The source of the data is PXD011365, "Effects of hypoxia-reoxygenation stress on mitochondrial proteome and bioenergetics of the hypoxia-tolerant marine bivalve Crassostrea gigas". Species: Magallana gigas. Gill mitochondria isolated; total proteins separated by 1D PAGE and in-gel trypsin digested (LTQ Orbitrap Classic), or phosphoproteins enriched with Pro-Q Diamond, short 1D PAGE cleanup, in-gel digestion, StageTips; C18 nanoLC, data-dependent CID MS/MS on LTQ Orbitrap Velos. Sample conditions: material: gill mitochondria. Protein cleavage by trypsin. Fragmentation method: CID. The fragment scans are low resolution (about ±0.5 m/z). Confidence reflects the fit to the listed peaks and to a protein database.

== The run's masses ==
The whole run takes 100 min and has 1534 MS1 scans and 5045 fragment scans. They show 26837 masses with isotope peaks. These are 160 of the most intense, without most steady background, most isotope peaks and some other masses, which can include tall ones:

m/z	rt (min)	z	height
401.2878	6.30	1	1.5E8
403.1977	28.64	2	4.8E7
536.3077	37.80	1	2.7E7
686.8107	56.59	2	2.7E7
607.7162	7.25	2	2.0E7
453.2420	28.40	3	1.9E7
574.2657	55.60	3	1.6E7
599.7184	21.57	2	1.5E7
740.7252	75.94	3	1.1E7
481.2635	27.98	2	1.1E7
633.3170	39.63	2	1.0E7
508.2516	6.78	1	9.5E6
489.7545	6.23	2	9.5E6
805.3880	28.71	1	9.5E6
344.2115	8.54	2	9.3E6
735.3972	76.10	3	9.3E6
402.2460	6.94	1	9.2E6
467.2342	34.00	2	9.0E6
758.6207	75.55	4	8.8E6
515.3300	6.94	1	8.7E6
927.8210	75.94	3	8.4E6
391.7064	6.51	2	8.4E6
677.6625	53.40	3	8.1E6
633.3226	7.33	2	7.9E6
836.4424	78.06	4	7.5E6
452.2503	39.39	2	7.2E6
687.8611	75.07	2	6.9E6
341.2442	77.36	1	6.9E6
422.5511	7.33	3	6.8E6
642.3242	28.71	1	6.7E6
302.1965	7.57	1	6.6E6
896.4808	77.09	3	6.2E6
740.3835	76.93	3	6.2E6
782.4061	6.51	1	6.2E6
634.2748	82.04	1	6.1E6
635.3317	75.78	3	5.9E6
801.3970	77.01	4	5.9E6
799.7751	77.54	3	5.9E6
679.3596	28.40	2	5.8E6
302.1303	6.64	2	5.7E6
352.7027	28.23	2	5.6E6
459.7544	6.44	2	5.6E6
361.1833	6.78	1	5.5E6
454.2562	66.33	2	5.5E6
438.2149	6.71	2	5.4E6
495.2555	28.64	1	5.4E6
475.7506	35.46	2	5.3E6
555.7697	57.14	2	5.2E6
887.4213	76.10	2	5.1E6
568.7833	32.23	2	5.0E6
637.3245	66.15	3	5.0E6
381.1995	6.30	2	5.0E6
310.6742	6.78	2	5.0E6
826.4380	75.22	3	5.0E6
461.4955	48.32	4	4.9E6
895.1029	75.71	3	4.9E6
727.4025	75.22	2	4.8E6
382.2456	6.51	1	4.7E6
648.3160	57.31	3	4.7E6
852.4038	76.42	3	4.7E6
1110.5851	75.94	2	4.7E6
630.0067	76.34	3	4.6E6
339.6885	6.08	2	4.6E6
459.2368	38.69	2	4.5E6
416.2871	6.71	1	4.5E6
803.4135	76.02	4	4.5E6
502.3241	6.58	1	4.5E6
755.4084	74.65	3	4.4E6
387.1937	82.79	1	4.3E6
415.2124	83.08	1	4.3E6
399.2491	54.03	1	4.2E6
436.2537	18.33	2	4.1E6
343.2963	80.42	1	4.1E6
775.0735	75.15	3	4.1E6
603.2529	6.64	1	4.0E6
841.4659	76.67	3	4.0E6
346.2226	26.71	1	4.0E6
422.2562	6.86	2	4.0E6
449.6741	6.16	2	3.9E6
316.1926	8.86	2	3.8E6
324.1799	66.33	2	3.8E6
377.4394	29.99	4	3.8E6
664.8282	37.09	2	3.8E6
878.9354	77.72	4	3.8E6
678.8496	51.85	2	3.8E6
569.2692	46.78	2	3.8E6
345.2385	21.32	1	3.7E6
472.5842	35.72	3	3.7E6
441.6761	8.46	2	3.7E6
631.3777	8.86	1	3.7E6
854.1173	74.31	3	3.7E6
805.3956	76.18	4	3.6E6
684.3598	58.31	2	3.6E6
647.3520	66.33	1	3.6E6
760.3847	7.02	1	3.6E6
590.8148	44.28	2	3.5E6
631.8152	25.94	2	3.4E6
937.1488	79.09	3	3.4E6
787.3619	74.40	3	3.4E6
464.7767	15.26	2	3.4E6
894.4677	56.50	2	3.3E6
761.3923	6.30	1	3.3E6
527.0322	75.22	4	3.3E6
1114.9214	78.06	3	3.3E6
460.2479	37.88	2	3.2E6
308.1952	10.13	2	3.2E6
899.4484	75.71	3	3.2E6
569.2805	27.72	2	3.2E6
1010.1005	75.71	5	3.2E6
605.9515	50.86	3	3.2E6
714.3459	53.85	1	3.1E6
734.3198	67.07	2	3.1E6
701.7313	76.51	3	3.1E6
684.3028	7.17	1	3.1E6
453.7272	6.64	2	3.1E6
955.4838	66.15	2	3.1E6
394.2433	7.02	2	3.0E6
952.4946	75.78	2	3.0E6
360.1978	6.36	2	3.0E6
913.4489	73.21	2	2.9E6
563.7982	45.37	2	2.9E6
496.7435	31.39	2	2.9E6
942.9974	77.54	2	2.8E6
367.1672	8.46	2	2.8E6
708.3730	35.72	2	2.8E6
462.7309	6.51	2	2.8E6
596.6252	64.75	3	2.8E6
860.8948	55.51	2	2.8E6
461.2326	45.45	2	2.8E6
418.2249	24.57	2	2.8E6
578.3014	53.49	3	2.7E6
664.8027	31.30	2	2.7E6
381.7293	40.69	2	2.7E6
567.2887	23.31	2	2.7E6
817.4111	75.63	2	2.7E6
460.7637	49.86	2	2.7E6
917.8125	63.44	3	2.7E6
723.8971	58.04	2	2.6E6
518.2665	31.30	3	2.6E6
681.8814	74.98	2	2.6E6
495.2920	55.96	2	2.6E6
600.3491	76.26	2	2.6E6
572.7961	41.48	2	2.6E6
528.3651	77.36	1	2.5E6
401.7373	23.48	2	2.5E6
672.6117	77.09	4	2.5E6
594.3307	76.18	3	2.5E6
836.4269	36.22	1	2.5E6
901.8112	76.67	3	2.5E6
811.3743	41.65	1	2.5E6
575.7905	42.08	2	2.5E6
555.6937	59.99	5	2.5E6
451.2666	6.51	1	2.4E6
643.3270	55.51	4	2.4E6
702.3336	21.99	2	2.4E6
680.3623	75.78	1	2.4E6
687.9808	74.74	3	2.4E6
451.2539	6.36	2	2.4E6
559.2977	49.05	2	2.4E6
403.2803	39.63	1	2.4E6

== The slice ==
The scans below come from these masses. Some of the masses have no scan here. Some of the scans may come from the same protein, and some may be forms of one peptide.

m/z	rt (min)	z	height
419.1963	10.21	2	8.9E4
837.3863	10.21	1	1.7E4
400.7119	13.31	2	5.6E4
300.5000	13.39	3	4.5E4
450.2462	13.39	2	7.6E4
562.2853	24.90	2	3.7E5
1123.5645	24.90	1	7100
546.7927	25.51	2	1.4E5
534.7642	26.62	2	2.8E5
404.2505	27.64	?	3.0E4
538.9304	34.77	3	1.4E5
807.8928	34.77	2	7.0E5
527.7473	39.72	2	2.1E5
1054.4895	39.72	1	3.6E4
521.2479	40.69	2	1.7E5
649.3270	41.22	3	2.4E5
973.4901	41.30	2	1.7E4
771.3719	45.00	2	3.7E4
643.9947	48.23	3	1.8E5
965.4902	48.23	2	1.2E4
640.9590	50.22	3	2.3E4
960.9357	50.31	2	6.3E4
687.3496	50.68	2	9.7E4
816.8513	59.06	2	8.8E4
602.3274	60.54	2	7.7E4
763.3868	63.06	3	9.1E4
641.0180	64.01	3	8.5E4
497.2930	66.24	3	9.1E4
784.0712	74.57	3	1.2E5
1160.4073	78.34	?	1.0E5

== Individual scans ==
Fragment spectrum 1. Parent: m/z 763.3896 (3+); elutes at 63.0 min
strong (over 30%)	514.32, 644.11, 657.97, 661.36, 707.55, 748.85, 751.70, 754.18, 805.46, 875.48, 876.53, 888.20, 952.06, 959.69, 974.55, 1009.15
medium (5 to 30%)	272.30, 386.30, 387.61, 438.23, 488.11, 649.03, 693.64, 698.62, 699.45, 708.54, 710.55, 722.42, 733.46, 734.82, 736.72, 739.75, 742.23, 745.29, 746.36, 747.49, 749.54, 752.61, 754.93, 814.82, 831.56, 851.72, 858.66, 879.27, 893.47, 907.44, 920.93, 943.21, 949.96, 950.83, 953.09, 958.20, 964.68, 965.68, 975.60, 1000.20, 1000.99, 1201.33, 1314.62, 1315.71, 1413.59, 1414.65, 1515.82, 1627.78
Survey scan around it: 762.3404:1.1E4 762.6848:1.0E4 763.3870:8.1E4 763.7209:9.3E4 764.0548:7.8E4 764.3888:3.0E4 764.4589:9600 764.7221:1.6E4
Peptide matches:
1) AGELSEEEIDKIVTIM(+15.99)QNPR, probability 99%
Source protein: Small ribosomal subunit protein uS13 (A0A8W8KS21, Magallana gigas)
Fragment assignments: 272.30 = y2 +PR, 386.30 = y3 +N, 514.32 = y4 +Q, 661.36 = y5 +M(+15.99), 875.48 = y7 +TI, 974.55 = y8 +V, 722.42 = y12(2+), 851.72 = y14(2+) +EE, 959.69 = y16(2+) +SE, 739.75 = y19(3+) +GEL, 1314.62 = b12, 657.97 = b12(2+), 707.55 = b13(2+) +V, 1627.78 = b15 +TI, 814.82 = b15(2+), 888.20 = b16(2+) +M(+15.99), 952.06 = b17(2+) +Q, 1009.15 = b18(2+) +N, 649.03 = b12-H2O(2+), 698.62 = b13-H2O(2+), 748.85 = b14-H2O(2+), 805.46 = b15-H2O(2+), 943.21 = b17-H2O(2+), 1000.20 = b18-H2O(2+), 876.53 = y7 iso1, 975.60 = y8 iso1, 1315.71 = b12 iso1

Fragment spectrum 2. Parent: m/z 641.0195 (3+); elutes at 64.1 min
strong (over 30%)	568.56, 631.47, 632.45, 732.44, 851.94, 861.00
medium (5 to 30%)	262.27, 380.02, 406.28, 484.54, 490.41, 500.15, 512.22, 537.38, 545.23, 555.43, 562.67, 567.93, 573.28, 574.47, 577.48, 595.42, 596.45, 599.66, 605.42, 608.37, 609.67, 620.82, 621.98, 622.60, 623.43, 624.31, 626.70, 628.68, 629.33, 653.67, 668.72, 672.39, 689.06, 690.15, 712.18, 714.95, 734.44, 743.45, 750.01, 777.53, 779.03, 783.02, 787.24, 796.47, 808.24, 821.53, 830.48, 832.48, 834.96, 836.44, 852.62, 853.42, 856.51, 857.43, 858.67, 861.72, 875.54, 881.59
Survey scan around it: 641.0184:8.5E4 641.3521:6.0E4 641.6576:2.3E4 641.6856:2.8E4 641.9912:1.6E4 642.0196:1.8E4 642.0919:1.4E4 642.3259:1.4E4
Peptide matches:
1) SIEQSANLVGLKLPTVDH, probability 98%
Source protein: Protein FMC1 homolog (A0A8W8NKN1, Magallana gigas)
Fragment assignments: 490.41 = y9(2+), 689.06 = y13(2+), 732.44 = y14(2+) +S, 796.47 = y15(2+) +Q, 861.00 = y16(2+) +E, 574.47 = y16(3+), 545.23 = b5, 620.82 = b12(2+), 851.94 = y16-H2O(2+), 568.56 = y5 or y16-H2O(3+)

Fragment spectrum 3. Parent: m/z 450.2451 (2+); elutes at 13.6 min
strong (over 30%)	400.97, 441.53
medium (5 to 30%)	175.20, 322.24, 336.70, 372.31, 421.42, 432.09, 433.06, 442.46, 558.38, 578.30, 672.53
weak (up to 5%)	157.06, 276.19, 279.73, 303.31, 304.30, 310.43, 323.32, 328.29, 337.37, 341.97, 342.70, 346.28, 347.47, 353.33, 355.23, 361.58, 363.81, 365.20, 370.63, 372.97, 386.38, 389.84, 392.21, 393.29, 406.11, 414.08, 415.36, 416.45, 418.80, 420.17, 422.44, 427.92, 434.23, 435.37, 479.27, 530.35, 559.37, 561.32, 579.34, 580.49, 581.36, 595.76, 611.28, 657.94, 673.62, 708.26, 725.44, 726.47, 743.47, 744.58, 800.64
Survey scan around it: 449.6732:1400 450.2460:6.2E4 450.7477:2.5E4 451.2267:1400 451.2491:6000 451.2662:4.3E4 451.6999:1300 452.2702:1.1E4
Peptide matches:
1) VGANHVFR, probability 99%
Source protein: Complement C1q-like protein 4 (CGI_10011342, K1QVI2, Magallana gigas)
Fragment assignments: 175.20 = y1 +R, 322.24 = y2 +F, 421.42 = y3 +V, 558.38 = y4 +H, 279.73 = y4(2+), 672.53 = y5 +N, 336.70 = y5(2+), 743.47 = y6 +A, 372.31 = y6(2+), 400.97 = y7(2+) +G, 157.06 = b2 +VG, 479.27 = b5 +ANH, 578.30 = b6 +V, 725.44 = b7 +F, 561.32 = b6-NH3, 441.53 = prec-H2O(2+), 422.44 = y3 iso1, 559.37 = y4 iso1, 579.34 = b6 iso1, 673.62 = y5 iso1, 744.58 = y6 iso1

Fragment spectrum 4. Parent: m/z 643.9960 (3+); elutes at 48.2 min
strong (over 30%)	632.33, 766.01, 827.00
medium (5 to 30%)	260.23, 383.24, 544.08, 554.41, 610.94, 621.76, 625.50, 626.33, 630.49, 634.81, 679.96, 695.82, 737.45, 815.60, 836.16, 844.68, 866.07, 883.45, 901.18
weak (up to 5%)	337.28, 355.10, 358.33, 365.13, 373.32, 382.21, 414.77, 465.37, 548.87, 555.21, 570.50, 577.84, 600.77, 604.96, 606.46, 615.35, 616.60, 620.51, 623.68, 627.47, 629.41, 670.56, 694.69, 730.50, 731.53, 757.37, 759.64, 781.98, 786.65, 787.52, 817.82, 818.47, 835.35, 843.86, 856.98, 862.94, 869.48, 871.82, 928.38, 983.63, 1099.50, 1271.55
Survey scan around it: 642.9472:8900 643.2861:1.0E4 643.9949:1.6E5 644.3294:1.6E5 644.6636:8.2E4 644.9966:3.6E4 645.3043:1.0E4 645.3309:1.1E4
Peptide matches:
1) QATVGDVNTDRPGMLDLK, probability 99%
Source protein: ACB domain-containing protein (A0A8W8MHL7, Magallana gigas)
Fragment assignments: 260.23 = y2 +LK, 630.49 = y11(2+), 679.96 = y12(2+) +V, 737.45 = y13(2+) +D, 766.01 = y14(2+) +G, 815.60 = y15(2+) +V, 866.07 = y16(2+) +T, 382.21 = b4-H2O, 383.24 = b4-NH3, 554.41 = b6-H2O, 827.00 = b16-H2O(2+), 883.45 = b17-H2O(2+)

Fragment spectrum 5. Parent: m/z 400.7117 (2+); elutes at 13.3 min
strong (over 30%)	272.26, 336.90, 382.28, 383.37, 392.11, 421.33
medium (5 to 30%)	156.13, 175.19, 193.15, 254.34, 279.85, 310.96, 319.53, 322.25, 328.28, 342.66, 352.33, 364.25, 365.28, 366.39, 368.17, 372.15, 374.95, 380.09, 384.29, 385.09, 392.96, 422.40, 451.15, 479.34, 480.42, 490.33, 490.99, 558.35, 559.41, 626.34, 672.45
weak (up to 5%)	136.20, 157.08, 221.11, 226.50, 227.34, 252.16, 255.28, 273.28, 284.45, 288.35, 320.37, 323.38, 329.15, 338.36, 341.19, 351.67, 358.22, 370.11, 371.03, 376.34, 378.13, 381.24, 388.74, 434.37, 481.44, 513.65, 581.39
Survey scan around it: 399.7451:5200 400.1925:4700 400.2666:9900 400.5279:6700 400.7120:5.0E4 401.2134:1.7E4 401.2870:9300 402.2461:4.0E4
Against scan 3, this peptide measures about 99.07 Da lighter. Recurring here: that scan's y1, y2, y3, y4, y4(2+), y5 and y5(2+). Shifted by that mass: that scan's b5 to 380.09 (b4 here), b6 to 479.34 (b5 here), b7 to 626.34 (b6 here).
Peptide matches:
1) GANHVFR, probability 99%
Source protein: Complement C1q-like protein 4 (CGI_10011342, K1QVI2, Magallana gigas)
Fragment assignments: 175.19 = y1 +R, 322.25 = y2 +F, 421.33 = y3 +V, 558.35 = y4 +H, 279.85 = y4(2+), 672.45 = y5 +N, 336.90 = y5(2+), 380.09 = b4, 479.34 = b5 +V, 626.34 = b6 +F, 392.11 = prec-H2O(2+), 381.24 = b4 iso1, 422.40 = y3 iso1, 480.42 = b5 iso1, 559.41 = y4 iso1

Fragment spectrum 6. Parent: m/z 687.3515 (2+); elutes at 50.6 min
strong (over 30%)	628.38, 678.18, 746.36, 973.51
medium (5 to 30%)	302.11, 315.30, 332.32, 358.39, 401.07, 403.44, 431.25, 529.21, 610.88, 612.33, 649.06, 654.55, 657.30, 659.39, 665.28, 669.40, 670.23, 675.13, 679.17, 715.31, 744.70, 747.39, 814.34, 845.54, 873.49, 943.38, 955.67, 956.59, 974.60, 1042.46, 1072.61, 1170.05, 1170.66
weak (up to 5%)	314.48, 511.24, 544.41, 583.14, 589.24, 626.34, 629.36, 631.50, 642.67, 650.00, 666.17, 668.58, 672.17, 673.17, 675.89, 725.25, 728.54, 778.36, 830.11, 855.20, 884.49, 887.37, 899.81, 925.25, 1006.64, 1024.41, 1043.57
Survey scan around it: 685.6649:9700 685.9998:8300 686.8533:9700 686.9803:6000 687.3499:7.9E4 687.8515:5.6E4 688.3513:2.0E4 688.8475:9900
Peptide matches:
1) DGEVQVSDLVQGK, probability 99%
Source protein: protein-disulfide reductase (CGI_10009812, K1QE20, Magallana gigas)
Fragment assignments: 332.32 = y3 +QGK, 431.25 = y4 +V, 544.41 = y5 +L, 659.39 = y6 +D, 746.36 = y7 +S, 845.54 = y8 +V, 973.51 = y9 +Q, 1072.61 = y10 +V, 302.11 = b3 +DGE, 401.07 = b4 +V, 529.21 = b5 +Q, 628.38 = b6 +V, 715.31 = b7 +S, 943.38 = b9 +DL, 1042.46 = b10 +V, 1170.66 = b11 +Q, 511.24 = b5-H2O, 1024.41 = b10-H2O, 678.18 = prec-H2O(2+), 629.36 = b6 iso1, 747.39 = y7 iso1, 974.60 = y9 iso1, 1043.57 = b10 iso1

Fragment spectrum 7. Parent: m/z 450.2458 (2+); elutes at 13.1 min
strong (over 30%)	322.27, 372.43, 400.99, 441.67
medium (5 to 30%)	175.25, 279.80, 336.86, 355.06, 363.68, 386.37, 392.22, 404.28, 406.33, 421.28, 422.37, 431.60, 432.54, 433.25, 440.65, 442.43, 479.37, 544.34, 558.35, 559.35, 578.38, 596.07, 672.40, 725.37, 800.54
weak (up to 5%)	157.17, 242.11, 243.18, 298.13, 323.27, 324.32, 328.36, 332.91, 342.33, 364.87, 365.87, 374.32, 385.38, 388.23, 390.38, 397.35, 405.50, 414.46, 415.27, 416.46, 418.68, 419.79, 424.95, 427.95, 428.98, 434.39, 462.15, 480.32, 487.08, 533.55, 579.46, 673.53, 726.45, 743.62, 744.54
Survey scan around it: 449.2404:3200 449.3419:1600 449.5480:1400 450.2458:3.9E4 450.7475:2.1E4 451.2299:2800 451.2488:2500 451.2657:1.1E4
Same precursor as scan 3. The peaks in common include scan 3's y1, y2, y3, y4, y5, y5(2+), y6(2+) and y7(2+).
Peptide matches:
1) VGANHVFR, probability 99%
Source protein: Complement C1q-like protein 4 (CGI_10011342, K1QVI2, Magallana gigas)
Fragment assignments: 175.25 = y1 +R, 322.27 = y2 +F, 421.28 = y3 +V, 558.35 = y4 +H, 672.40 = y5 +N, 336.86 = y5(2+), 372.43 = y6(2+) +A, 800.54 = y7 +G, 400.99 = y7(2+), 342.33 = b4, 479.37 = b5 +H, 578.38 = b6 +V, 404.28 = y3-NH3, 441.67 = prec-H2O(2+), 422.37 = y3 iso1, 480.32 = b5 iso1, 579.46 = b6 iso1

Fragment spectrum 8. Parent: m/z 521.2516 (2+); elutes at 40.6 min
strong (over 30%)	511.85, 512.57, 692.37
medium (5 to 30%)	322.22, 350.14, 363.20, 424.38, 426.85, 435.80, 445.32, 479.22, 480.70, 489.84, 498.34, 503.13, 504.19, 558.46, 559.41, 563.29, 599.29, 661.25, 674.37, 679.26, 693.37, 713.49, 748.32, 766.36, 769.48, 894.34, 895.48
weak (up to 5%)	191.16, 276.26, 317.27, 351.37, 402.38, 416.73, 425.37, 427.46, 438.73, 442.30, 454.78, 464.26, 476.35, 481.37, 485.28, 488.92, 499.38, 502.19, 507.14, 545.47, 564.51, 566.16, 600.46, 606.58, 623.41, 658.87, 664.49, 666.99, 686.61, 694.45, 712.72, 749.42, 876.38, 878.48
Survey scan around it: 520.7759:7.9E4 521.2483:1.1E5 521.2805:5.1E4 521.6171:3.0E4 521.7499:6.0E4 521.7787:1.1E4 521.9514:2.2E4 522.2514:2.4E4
Peptide matches:
1) YWESLSKE, probability 90%
Source protein: Uncharacterized protein (A0A8W8LXX3, Magallana gigas)
Fragment assignments: 276.26 = y2 +KE, 363.20 = y3 +S, 476.35 = y4 +L, 563.29 = y5 +S, 692.37 = y6 +E, 878.48 = y7 +W, 350.14 = b2 +YW, 479.22 = b3 +E, 566.16 = b4 +S, 679.26 = b5 +L, 766.36 = b6 +S, 894.34 = b7 +K, 674.37 = y6-H2O, 661.25 = b5-H2O, 748.32 = b6-H2O, 876.38 = b7-H2O, 322.22 = a2, 511.85 = prec-H2O(2+), 693.37 = y6 iso1, 749.42 = b6-H2O iso1, 895.48 = b7 iso1

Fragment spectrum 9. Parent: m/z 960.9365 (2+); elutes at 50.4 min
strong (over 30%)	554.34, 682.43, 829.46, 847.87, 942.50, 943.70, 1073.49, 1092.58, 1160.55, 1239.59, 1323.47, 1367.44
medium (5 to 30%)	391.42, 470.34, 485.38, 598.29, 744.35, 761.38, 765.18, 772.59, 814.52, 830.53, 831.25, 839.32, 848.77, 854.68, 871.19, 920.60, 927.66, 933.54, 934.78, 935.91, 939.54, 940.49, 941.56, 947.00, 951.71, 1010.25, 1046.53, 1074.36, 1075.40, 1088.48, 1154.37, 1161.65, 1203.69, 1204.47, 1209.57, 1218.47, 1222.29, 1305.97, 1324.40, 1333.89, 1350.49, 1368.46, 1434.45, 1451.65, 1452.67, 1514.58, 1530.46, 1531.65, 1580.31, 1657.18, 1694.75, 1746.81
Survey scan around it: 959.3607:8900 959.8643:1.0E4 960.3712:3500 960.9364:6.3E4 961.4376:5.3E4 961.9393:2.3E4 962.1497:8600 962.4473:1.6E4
Peptide matches:
1) IINEQYSDEFQYTDR, probability 99%
Source protein: GDP-Man:Man(3)GlcNAc(2)-PP-Dol alpha-1,2-mannosyltransferase (A0A8W8MQP6, Magallana gigas)
Fragment assignments: 554.34 = y4, 682.43 = y5 +Q, 829.46 = y6 +F, 1073.49 = y8 +DE, 1160.55 = y9 +S, 1323.47 = y10 +Y, 1451.65 = y11 +Q, 1694.75 = y13 +NE, 847.87 = y13(2+), 470.34 = b4, 598.29 = b5 +Q, 761.38 = b6 +Y, 1092.58 = b9 +SDE, 1239.59 = b10 +F, 1746.81 = b14, 744.35 = b6-NH3, 830.53 = y6 iso1, 1074.36 = y8 iso1, 1161.65 = y9 iso1, 1324.40 = y10 iso1, 1452.67 = y11 iso1

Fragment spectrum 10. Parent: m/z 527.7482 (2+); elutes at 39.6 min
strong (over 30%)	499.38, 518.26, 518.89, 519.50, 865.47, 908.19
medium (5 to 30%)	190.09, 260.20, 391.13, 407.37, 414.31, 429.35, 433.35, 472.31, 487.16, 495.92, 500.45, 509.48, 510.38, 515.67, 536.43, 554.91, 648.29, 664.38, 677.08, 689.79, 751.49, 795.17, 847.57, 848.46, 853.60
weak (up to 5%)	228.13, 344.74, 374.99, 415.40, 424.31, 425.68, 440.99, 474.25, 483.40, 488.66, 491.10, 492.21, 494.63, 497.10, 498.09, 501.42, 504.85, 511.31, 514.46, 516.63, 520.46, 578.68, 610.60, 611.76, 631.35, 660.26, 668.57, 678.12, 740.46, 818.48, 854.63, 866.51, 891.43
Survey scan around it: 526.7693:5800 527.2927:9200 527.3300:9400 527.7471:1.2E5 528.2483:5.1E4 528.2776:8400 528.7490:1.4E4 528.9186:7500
Peptide matches:
1) (+42.01)-M(+15.99)NSQEFLK, probability 99%
Source protein: ACB domain-containing protein (A0A8W8MHL7, Magallana gigas)
Fragment assignments: 260.20 = y2 +LK, 407.37 = y3 +F, 536.43 = y4 +E, 664.38 = y5 +Q, 751.49 = y6 +S, 865.47 = y7 +N, 190.09 = b1 +(+42.01)-M(+15.99), 391.13 = b3 +NS, 648.29 = b5 +QE, 795.17 = b6 +F, 908.19 = b7 +L, 848.46 = y7-NH3, 631.35 = b5-NH3, 891.43 = b7-NH3, 518.89 = prec-H2O(2+), 866.51 = y7 iso1

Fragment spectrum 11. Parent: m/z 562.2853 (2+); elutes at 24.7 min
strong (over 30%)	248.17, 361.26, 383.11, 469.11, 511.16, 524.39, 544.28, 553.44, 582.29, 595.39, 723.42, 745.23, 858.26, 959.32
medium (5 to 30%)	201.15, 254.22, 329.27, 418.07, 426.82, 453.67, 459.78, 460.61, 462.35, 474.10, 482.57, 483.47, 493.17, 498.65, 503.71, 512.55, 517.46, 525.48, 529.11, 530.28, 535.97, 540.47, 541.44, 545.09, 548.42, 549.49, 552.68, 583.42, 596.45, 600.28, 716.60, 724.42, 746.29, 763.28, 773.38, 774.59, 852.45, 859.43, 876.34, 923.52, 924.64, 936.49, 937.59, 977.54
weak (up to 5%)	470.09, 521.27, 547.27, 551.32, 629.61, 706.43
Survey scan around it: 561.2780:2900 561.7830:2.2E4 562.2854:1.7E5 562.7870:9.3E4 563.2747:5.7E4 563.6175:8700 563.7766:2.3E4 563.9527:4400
Peptide matches:
1) EAAEQAYITK, probability 99%
Source protein: ACB domain-containing protein (A0A8W8MHL7, Magallana gigas)
Fragment assignments: 248.17 = y2 +TK, 361.26 = y3 +I, 524.39 = y4 +Y, 595.39 = y5 +A, 723.42 = y6 +Q, 852.45 = y7 +E, 426.82 = y7(2+), 923.52 = y8 +A, 462.35 = y8(2+), 201.15 = b2 +EA, 529.11 = b5 +AEQ, 600.28 = b6 +A, 763.28 = b7 +Y, 876.34 = b8 +I, 706.43 = y6-NH3, 254.22 = b3-H2O, 383.11 = b4-H2O, 582.29 = b6-H2O, 553.44 = prec-H2O(2+), 525.48 = y4 iso1, 583.42 = b6-H2O iso1, 596.45 = y5 iso1, 724.42 = y6 iso1, 924.64 = y8 iso1

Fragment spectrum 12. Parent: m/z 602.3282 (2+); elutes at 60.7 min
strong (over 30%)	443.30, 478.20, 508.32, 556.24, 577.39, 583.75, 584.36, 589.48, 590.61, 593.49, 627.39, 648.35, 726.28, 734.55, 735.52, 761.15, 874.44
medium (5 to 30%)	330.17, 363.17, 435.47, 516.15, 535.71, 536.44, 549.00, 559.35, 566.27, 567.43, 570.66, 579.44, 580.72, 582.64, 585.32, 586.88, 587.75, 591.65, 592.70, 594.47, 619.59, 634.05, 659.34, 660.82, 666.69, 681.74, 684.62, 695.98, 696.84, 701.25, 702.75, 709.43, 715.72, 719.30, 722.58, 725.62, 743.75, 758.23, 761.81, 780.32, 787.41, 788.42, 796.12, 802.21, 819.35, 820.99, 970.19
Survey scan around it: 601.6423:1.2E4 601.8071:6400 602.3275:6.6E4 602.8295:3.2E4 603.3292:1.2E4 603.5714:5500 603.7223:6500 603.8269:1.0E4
Peptide matches:
1) (+42.01)-STVLIAVDESK, probability 99%
Source protein: UspA domain-containing protein (A0A8W8M4A3, Magallana gigas)
Fragment assignments: 363.17 = y3 +ESK, 478.20 = y4 +D, 577.39 = y5 +V, 648.35 = y6 +A, 761.15 = y7 +I, 874.44 = y8 +L, 330.17 = b3 +(+42.01)-STV, 443.30 = b4 +L, 556.24 = b5 +I, 627.39 = b6 +A, 726.28 = b7 +V, 593.49 = prec-H2O(2+)

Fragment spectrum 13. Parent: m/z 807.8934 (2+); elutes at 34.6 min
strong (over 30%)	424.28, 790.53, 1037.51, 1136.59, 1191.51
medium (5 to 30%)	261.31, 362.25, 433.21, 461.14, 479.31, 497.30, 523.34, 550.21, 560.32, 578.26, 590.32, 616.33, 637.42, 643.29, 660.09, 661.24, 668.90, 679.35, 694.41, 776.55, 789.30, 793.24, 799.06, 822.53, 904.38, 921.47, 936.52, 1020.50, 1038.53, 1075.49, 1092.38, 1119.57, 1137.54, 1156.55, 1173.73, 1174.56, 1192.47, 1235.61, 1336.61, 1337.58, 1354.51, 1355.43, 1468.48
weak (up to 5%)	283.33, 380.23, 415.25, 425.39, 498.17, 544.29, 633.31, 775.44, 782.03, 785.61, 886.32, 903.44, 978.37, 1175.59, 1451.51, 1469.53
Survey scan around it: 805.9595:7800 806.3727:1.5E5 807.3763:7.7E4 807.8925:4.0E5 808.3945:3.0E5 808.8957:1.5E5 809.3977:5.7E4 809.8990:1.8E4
Peptide matches:
1) YDTVVTNQGNVYNK, probability 99%
Source protein: a variant or close relative of Complement C1q-like protein 4 (CGI_10011342, K1QVI2, Magallana gigas)
Fragment assignments: 424.28 = y3 +YNK, 523.34 = y4 +V, 637.42 = y5 +N, 694.41 = y6 +G, 822.53 = y7 +Q, 936.52 = y8 +N, 1037.51 = y9 +T, 1136.59 = y10 +V, 1235.61 = y11 +V, 668.90 = y12(2+) +T, 380.23 = b3 +YDT, 479.31 = b4 +V, 578.26 = b5 +V, 679.35 = b6 +T, 921.47 = b8 +NQ, 978.37 = b9 +G, 1092.38 = b10 +N, 1191.51 = b11 +V, 1354.51 = b12 +Y, 1020.50 = y9-NH3, 1119.57 = y10-NH3, 660.09 = y12-H2O(2+), 362.25 = b3-H2O, 461.14 = b4-H2O, 560.32 = b5-H2O, 661.24 = b6-H2O, 775.44 = b7-H2O, 903.44 = b8-H2O, 904.38 = b8-NH3, 1075.49 = b10-NH3, 1173.73 = b11-H2O, 1174.56 = b11-NH3, 1336.61 = b12-H2O, 1337.58 = b12-NH3, 799.06 = prec-H2O(2+), 425.39 = y3 iso1, 1038.53 = y9 iso1, 1137.54 = y10 iso1, 1175.59 = b11-NH3 iso1, 1192.47 = b11 iso1, 1355.43 = b12 iso1

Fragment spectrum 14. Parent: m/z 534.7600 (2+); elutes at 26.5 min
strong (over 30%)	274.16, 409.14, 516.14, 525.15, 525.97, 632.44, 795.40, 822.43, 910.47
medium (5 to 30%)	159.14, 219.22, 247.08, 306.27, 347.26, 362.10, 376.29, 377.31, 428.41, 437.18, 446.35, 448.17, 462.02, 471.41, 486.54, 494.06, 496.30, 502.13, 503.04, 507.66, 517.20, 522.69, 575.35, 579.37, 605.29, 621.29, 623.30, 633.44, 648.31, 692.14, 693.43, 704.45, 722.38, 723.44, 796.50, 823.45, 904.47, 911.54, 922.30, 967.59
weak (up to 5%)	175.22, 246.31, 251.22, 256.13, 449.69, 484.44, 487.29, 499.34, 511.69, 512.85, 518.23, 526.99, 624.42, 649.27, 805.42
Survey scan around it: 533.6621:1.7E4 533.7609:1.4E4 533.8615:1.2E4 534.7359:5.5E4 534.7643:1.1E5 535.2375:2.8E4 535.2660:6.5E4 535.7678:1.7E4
Peptide matches:
1) TGDYGEVTVK, probability 90%
Source protein: Complement C1q-like protein 4 (CGI_10011342, K1QVI2, Magallana gigas)
Fragment assignments: 347.26 = y3 +TVK, 446.35 = y4 +V, 575.35 = y5 +E, 632.44 = y6 +G, 795.40 = y7 +Y, 910.47 = y8 +D, 967.59 = y9 +G, 484.44 = y9(2+), 159.14 = b2 +TG, 274.16 = b3 +D, 437.18 = b4 +Y, 623.30 = b6 +GE, 722.38 = b7 +V, 428.41 = y4-H2O, 256.13 = b3-H2O, 605.29 = b6-H2O, 704.45 = b7-H2O, 805.42 = b8-H2O, 904.47 = b9-H2O, 525.97 = prec-H2O(2+), 624.42 = b6 iso1, 633.44 = y6 iso1, 796.50 = y7 iso1, 911.54 = y8 iso1

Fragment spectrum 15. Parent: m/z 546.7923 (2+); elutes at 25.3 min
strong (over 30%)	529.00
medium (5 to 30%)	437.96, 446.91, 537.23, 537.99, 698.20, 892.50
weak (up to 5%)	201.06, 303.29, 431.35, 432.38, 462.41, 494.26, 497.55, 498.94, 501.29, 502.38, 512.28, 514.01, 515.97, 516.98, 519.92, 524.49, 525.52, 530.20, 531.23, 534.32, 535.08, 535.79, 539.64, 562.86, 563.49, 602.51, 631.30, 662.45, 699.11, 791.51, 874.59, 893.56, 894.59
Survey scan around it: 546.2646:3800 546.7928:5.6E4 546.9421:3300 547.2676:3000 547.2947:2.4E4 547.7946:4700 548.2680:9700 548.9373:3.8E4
Peptide matches:
1) VTTEVTDVTK, probability 98%
Source protein: H-type lectin domain-containing protein (A0A8W8KW82, Magallana gigas)
Fragment assignments: 563.49 = y5, 662.45 = y6 +V, 791.51 = y7 +E, 892.50 = y8 +T, 446.91 = y8(2+), 431.35 = b4, 437.96 = y8-H2O(2+), 537.99 = prec-H2O(2+), 432.38 = b4 iso1, 893.56 = y8 iso1

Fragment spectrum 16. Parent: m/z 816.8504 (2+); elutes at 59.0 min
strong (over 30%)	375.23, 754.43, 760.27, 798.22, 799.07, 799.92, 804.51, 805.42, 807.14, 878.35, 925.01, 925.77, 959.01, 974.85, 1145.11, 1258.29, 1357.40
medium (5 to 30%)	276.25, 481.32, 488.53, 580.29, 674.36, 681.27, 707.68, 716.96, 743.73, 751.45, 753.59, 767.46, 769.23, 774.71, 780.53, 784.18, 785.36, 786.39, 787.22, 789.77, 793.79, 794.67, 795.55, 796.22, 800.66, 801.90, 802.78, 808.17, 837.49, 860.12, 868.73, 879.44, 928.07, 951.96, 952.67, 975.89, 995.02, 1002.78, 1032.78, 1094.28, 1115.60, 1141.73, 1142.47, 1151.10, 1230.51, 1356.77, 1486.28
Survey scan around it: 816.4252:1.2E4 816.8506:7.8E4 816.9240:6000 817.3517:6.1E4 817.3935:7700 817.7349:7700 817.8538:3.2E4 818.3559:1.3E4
Peptide matches:
1) (+42.01)-ASSDDYDYDALVEK, probability 99%
Source protein: Tubulin polymerization-promoting protein family member 3 (A0A8W8MKL6, Magallana gigas)
Fragment assignments: 276.25 = y2 +EK, 375.23 = y3 +V, 488.53 = y4 +L, 674.36 = y6 +DA, 837.49 = y7 +Y, 952.67 = y8 +D, 1115.60 = y9 +Y, 1230.51 = y10 +D, 716.96 = y12(2+) +SD, 760.27 = y13(2+) +S, 681.27 = b6, 796.22 = b7 +D, 1258.29 = b11, 1357.40 = b12 +V

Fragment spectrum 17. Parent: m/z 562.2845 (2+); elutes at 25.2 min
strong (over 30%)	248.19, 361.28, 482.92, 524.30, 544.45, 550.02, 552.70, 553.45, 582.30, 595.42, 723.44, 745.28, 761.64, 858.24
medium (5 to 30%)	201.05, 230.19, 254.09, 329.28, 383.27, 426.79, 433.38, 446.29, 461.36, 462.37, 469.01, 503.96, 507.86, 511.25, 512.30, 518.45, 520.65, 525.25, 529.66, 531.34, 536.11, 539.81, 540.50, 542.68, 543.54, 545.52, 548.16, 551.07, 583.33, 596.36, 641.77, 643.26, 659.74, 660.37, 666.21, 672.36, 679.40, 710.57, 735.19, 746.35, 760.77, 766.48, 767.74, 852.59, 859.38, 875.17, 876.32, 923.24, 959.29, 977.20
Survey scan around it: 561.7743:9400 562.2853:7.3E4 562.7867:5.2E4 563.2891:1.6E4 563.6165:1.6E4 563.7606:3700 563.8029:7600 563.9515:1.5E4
Same precursor as scan 11. Recurring here: that scan's y2, y3, y4, y5, y6, y7, y7(2+) and y8(2+).
Peptide matches:
1) EAAEQAYITK, probability 99%
Source protein: ACB domain-containing protein (A0A8W8MHL7, Magallana gigas)
Fragment assignments: 248.19 = y2 +TK, 361.28 = y3 +I, 524.30 = y4 +Y, 595.42 = y5 +A, 723.44 = y6 +Q, 852.59 = y7 +E, 426.79 = y7(2+), 462.37 = y8(2+) +A, 201.05 = b2 +EA, 230.19 = y2-H2O, 254.09 = b3-H2O, 383.27 = b4-H2O, 511.25 = b5-H2O, 582.30 = b6-H2O, 525.25 = y4 iso1, 583.33 = b6-H2O iso1, 596.36 = y5 iso1

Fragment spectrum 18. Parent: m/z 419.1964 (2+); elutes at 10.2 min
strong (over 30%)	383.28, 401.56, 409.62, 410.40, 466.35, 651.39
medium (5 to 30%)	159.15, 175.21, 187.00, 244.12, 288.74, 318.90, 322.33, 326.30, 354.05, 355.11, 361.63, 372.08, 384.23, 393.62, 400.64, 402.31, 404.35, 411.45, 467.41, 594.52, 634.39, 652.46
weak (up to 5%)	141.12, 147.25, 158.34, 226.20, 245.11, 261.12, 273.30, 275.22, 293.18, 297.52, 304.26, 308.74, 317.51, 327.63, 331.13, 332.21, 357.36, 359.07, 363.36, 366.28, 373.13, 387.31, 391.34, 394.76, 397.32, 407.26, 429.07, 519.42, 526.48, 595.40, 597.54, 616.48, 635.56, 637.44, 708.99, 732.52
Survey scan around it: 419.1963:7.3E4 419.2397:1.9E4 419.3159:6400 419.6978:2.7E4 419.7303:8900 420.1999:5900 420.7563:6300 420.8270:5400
Peptide matches:
1) DAGQGSFR, probability 95%
Source protein: Complement C1q-like protein 4 (CGI_10011342, K1QVI2, Magallana gigas)
Fragment assignments: 175.21 = y1 +R, 322.33 = y2 +F, 466.35 = y4 +GS, 594.52 = y5 +Q, 651.39 = y6 +G, 326.30 = y6(2+), 187.00 = b2 +DA, 244.12 = b3 +G, 372.08 = b4 +Q, 304.26 = y2-H2O, 391.34 = y3-H2O, 634.39 = y6-NH3, 226.20 = b3-H2O, 159.15 = a2, 410.40 = prec-H2O(2+), 373.13 = b4 iso1, 467.41 = y4 iso1, 595.40 = y5 iso1, 635.56 = y6-NH3 iso1, 652.46 = y6 iso1

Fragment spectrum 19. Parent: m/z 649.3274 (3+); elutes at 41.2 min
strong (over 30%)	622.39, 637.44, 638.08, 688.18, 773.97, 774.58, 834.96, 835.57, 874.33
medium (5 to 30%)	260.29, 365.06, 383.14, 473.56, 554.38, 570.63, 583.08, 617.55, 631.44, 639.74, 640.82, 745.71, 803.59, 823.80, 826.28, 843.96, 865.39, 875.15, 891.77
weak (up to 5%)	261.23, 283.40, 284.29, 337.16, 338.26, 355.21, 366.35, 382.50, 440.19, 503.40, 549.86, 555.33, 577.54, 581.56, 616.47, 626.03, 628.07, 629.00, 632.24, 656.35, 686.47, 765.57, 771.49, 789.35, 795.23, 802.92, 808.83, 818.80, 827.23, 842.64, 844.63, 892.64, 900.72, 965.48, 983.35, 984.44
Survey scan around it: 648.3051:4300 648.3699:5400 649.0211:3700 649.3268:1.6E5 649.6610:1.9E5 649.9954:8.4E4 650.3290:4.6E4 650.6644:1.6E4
Against scan 4, the neutral mass is about 15.99 Da heavier. Shared peaks include that scan's y2. Moved by the same mass, divided by the ion's charge: that scan's y11(2+) to 638.08, y12(2+) to 688.18, y13(2+) to 745.71, y14(2+) to 773.97, y15(2+) to 823.80.
Peptide matches:
1) QATVGDVNTDRPGM(+15.99)LDLK, probability 99%
Source protein: ACB domain-containing protein (A0A8W8MHL7, Magallana gigas)
Fragment assignments: 260.29 = y2 +LK, 789.35 = y7, 638.08 = y11(2+), 688.18 = y12(2+) +V, 745.71 = y13(2+) +D, 773.97 = y14(2+) +G, 823.80 = y15(2+) +V, 874.33 = y16(2+) +T, 656.35 = b13(2+), 843.96 = b16(2+) +M(+15.99)LD, 383.14 = b4-NH3, 440.19 = b5-NH3, 554.38 = b6-H2O, 834.96 = b16-H2O(2+), 891.77 = b17-H2O(2+) or b17-NH3(2+)

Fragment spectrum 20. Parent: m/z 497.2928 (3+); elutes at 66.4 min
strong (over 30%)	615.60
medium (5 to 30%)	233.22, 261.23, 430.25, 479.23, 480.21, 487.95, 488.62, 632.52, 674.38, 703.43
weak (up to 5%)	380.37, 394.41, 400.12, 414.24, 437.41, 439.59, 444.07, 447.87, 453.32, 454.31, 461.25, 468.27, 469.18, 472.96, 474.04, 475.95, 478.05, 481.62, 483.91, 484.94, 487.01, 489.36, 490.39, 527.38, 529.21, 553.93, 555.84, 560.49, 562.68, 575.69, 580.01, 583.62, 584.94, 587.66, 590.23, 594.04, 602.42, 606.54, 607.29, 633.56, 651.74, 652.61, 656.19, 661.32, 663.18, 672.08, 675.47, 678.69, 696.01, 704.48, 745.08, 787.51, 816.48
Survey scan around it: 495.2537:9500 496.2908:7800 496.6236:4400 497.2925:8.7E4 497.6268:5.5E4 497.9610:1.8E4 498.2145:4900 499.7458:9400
Peptide matches:
1) FLADKVIASDLGIK, probability 99%
Source protein: Tubulin polymerization-promoting protein family member 3 (A0A8W8MKL6, Magallana gigas)
Fragment assignments: 632.52 = y6, 703.43 = y7 +A, 816.48 = y8 +I, 580.01 = y11(2+) +DKV, 615.60 = y12(2+) +A, 672.08 = y13(2+) +L, 261.23 = b2 +FL, 674.38 = b6, 787.51 = b7 +I, 394.41 = b7(2+), 527.38 = y5-H2O, 233.22 = a2, 633.56 = y6 iso1, 675.47 = b6 iso1, 704.48 = y7 iso1

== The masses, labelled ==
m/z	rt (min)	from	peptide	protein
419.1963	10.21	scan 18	DAGQGSFR	Complement C1q-like protein 4 (K1QVI2)
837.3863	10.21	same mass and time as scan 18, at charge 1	DAGQGSFR	Complement C1q-like protein 4 (K1QVI2)
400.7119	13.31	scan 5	GANHVFR	Complement C1q-like protein 4 (K1QVI2)
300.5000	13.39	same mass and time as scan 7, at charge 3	VGANHVFR	Complement C1q-like protein 4 (K1QVI2)
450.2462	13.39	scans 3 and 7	VGANHVFR	Complement C1q-like protein 4 (K1QVI2)
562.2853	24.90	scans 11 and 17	EAAEQAYITK	ACB domain-containing protein (A0A8W8MHL7)
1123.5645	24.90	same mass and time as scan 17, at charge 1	EAAEQAYITK	ACB domain-containing protein (A0A8W8MHL7)
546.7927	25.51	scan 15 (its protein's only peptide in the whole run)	VTTEVTDVTK	H-type lectin domain-containing protein (A0A8W8KW82) (rests on one peptide)
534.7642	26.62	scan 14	TGDYGEVTVK	Complement C1q-like protein 4 (K1QVI2)
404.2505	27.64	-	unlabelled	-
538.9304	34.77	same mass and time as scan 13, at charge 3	YDTVVTNQGNVYNK	a variant or close relative of Complement C1q-like protein 4 (K1QVI2)
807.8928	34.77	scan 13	YDTVVTNQGNVYNK	a variant or close relative of Complement C1q-like protein 4 (K1QVI2)
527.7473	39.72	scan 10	(+42.01)-M(+15.99)NSQEFLK	ACB domain-containing protein (A0A8W8MHL7)
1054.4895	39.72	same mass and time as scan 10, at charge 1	(+42.01)-M(+15.99)NSQEFLK	ACB domain-containing protein (A0A8W8MHL7)
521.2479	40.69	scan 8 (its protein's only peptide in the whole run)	YWESLSKE	Uncharacterized protein (A0A8W8LXX3) (rests on one peptide)
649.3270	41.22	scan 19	QATVGDVNTDRPGM(+15.99)LDLK	ACB domain-containing protein (A0A8W8MHL7)
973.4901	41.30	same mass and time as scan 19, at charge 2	QATVGDVNTDRPGM(+15.99)LDLK	ACB domain-containing protein (A0A8W8MHL7)
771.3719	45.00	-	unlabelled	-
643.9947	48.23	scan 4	QATVGDVNTDRPGMLDLK	ACB domain-containing protein (A0A8W8MHL7)
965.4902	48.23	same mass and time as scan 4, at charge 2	QATVGDVNTDRPGMLDLK	ACB domain-containing protein (A0A8W8MHL7)
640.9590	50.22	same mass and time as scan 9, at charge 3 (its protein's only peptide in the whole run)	IINEQYSDEFQYTDR	GDP-Man:Man(3)GlcNAc(2)-PP-Dol alpha-1,2-mannosyltransferase (A0A8W8MQP6) (rests on one peptide)
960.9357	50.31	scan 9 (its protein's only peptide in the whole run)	IINEQYSDEFQYTDR	GDP-Man:Man(3)GlcNAc(2)-PP-Dol alpha-1,2-mannosyltransferase (A0A8W8MQP6) (rests on one peptide)
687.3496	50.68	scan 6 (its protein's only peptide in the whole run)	DGEVQVSDLVQGK	protein-disulfide reductase (K1QE20) (rests on one peptide)
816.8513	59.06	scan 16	(+42.01)-ASSDDYDYDALVEK	Tubulin polymerization-promoting protein family member 3 (A0A8W8MKL6)
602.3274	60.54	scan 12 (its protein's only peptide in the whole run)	(+42.01)-STVLIAVDESK	UspA domain-containing protein (A0A8W8M4A3) (rests on one peptide)
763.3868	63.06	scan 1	AGELSEEEIDKIVTIM(+15.99)QNPR	Small ribosomal subunit protein uS13 (A0A8W8KS21)
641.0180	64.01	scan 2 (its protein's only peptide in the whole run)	SIEQSANLVGLKLPTVDH	Protein FMC1 homolog (A0A8W8NKN1) (rests on one peptide)
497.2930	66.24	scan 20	FLADKVIASDLGIK	Tubulin polymerization-promoting protein family member 3 (A0A8W8MKL6)
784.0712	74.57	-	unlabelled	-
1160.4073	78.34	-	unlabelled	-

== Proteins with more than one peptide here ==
- Scans 3, 5, 7, 13, 14 and 18: 5 peptides of Complement C1q-like protein 4 (CGI_10011342, K1QVI2, Magallana gigas) or of its close relatives.
- Scans 4, 10, 11, 17 and 19: 3 peptides of ACB domain-containing protein (A0A8W8MHL7, Magallana gigas). These scans cover residues 1-8, 34-51 and 68-77 of its 87 residues.
- Scans 16 and 20: 2 peptides of Tubulin polymerization-promoting protein family member 3 (A0A8W8MKL6, Magallana gigas). These scans cover residues 46-59 and 146-159 of its 220 residues.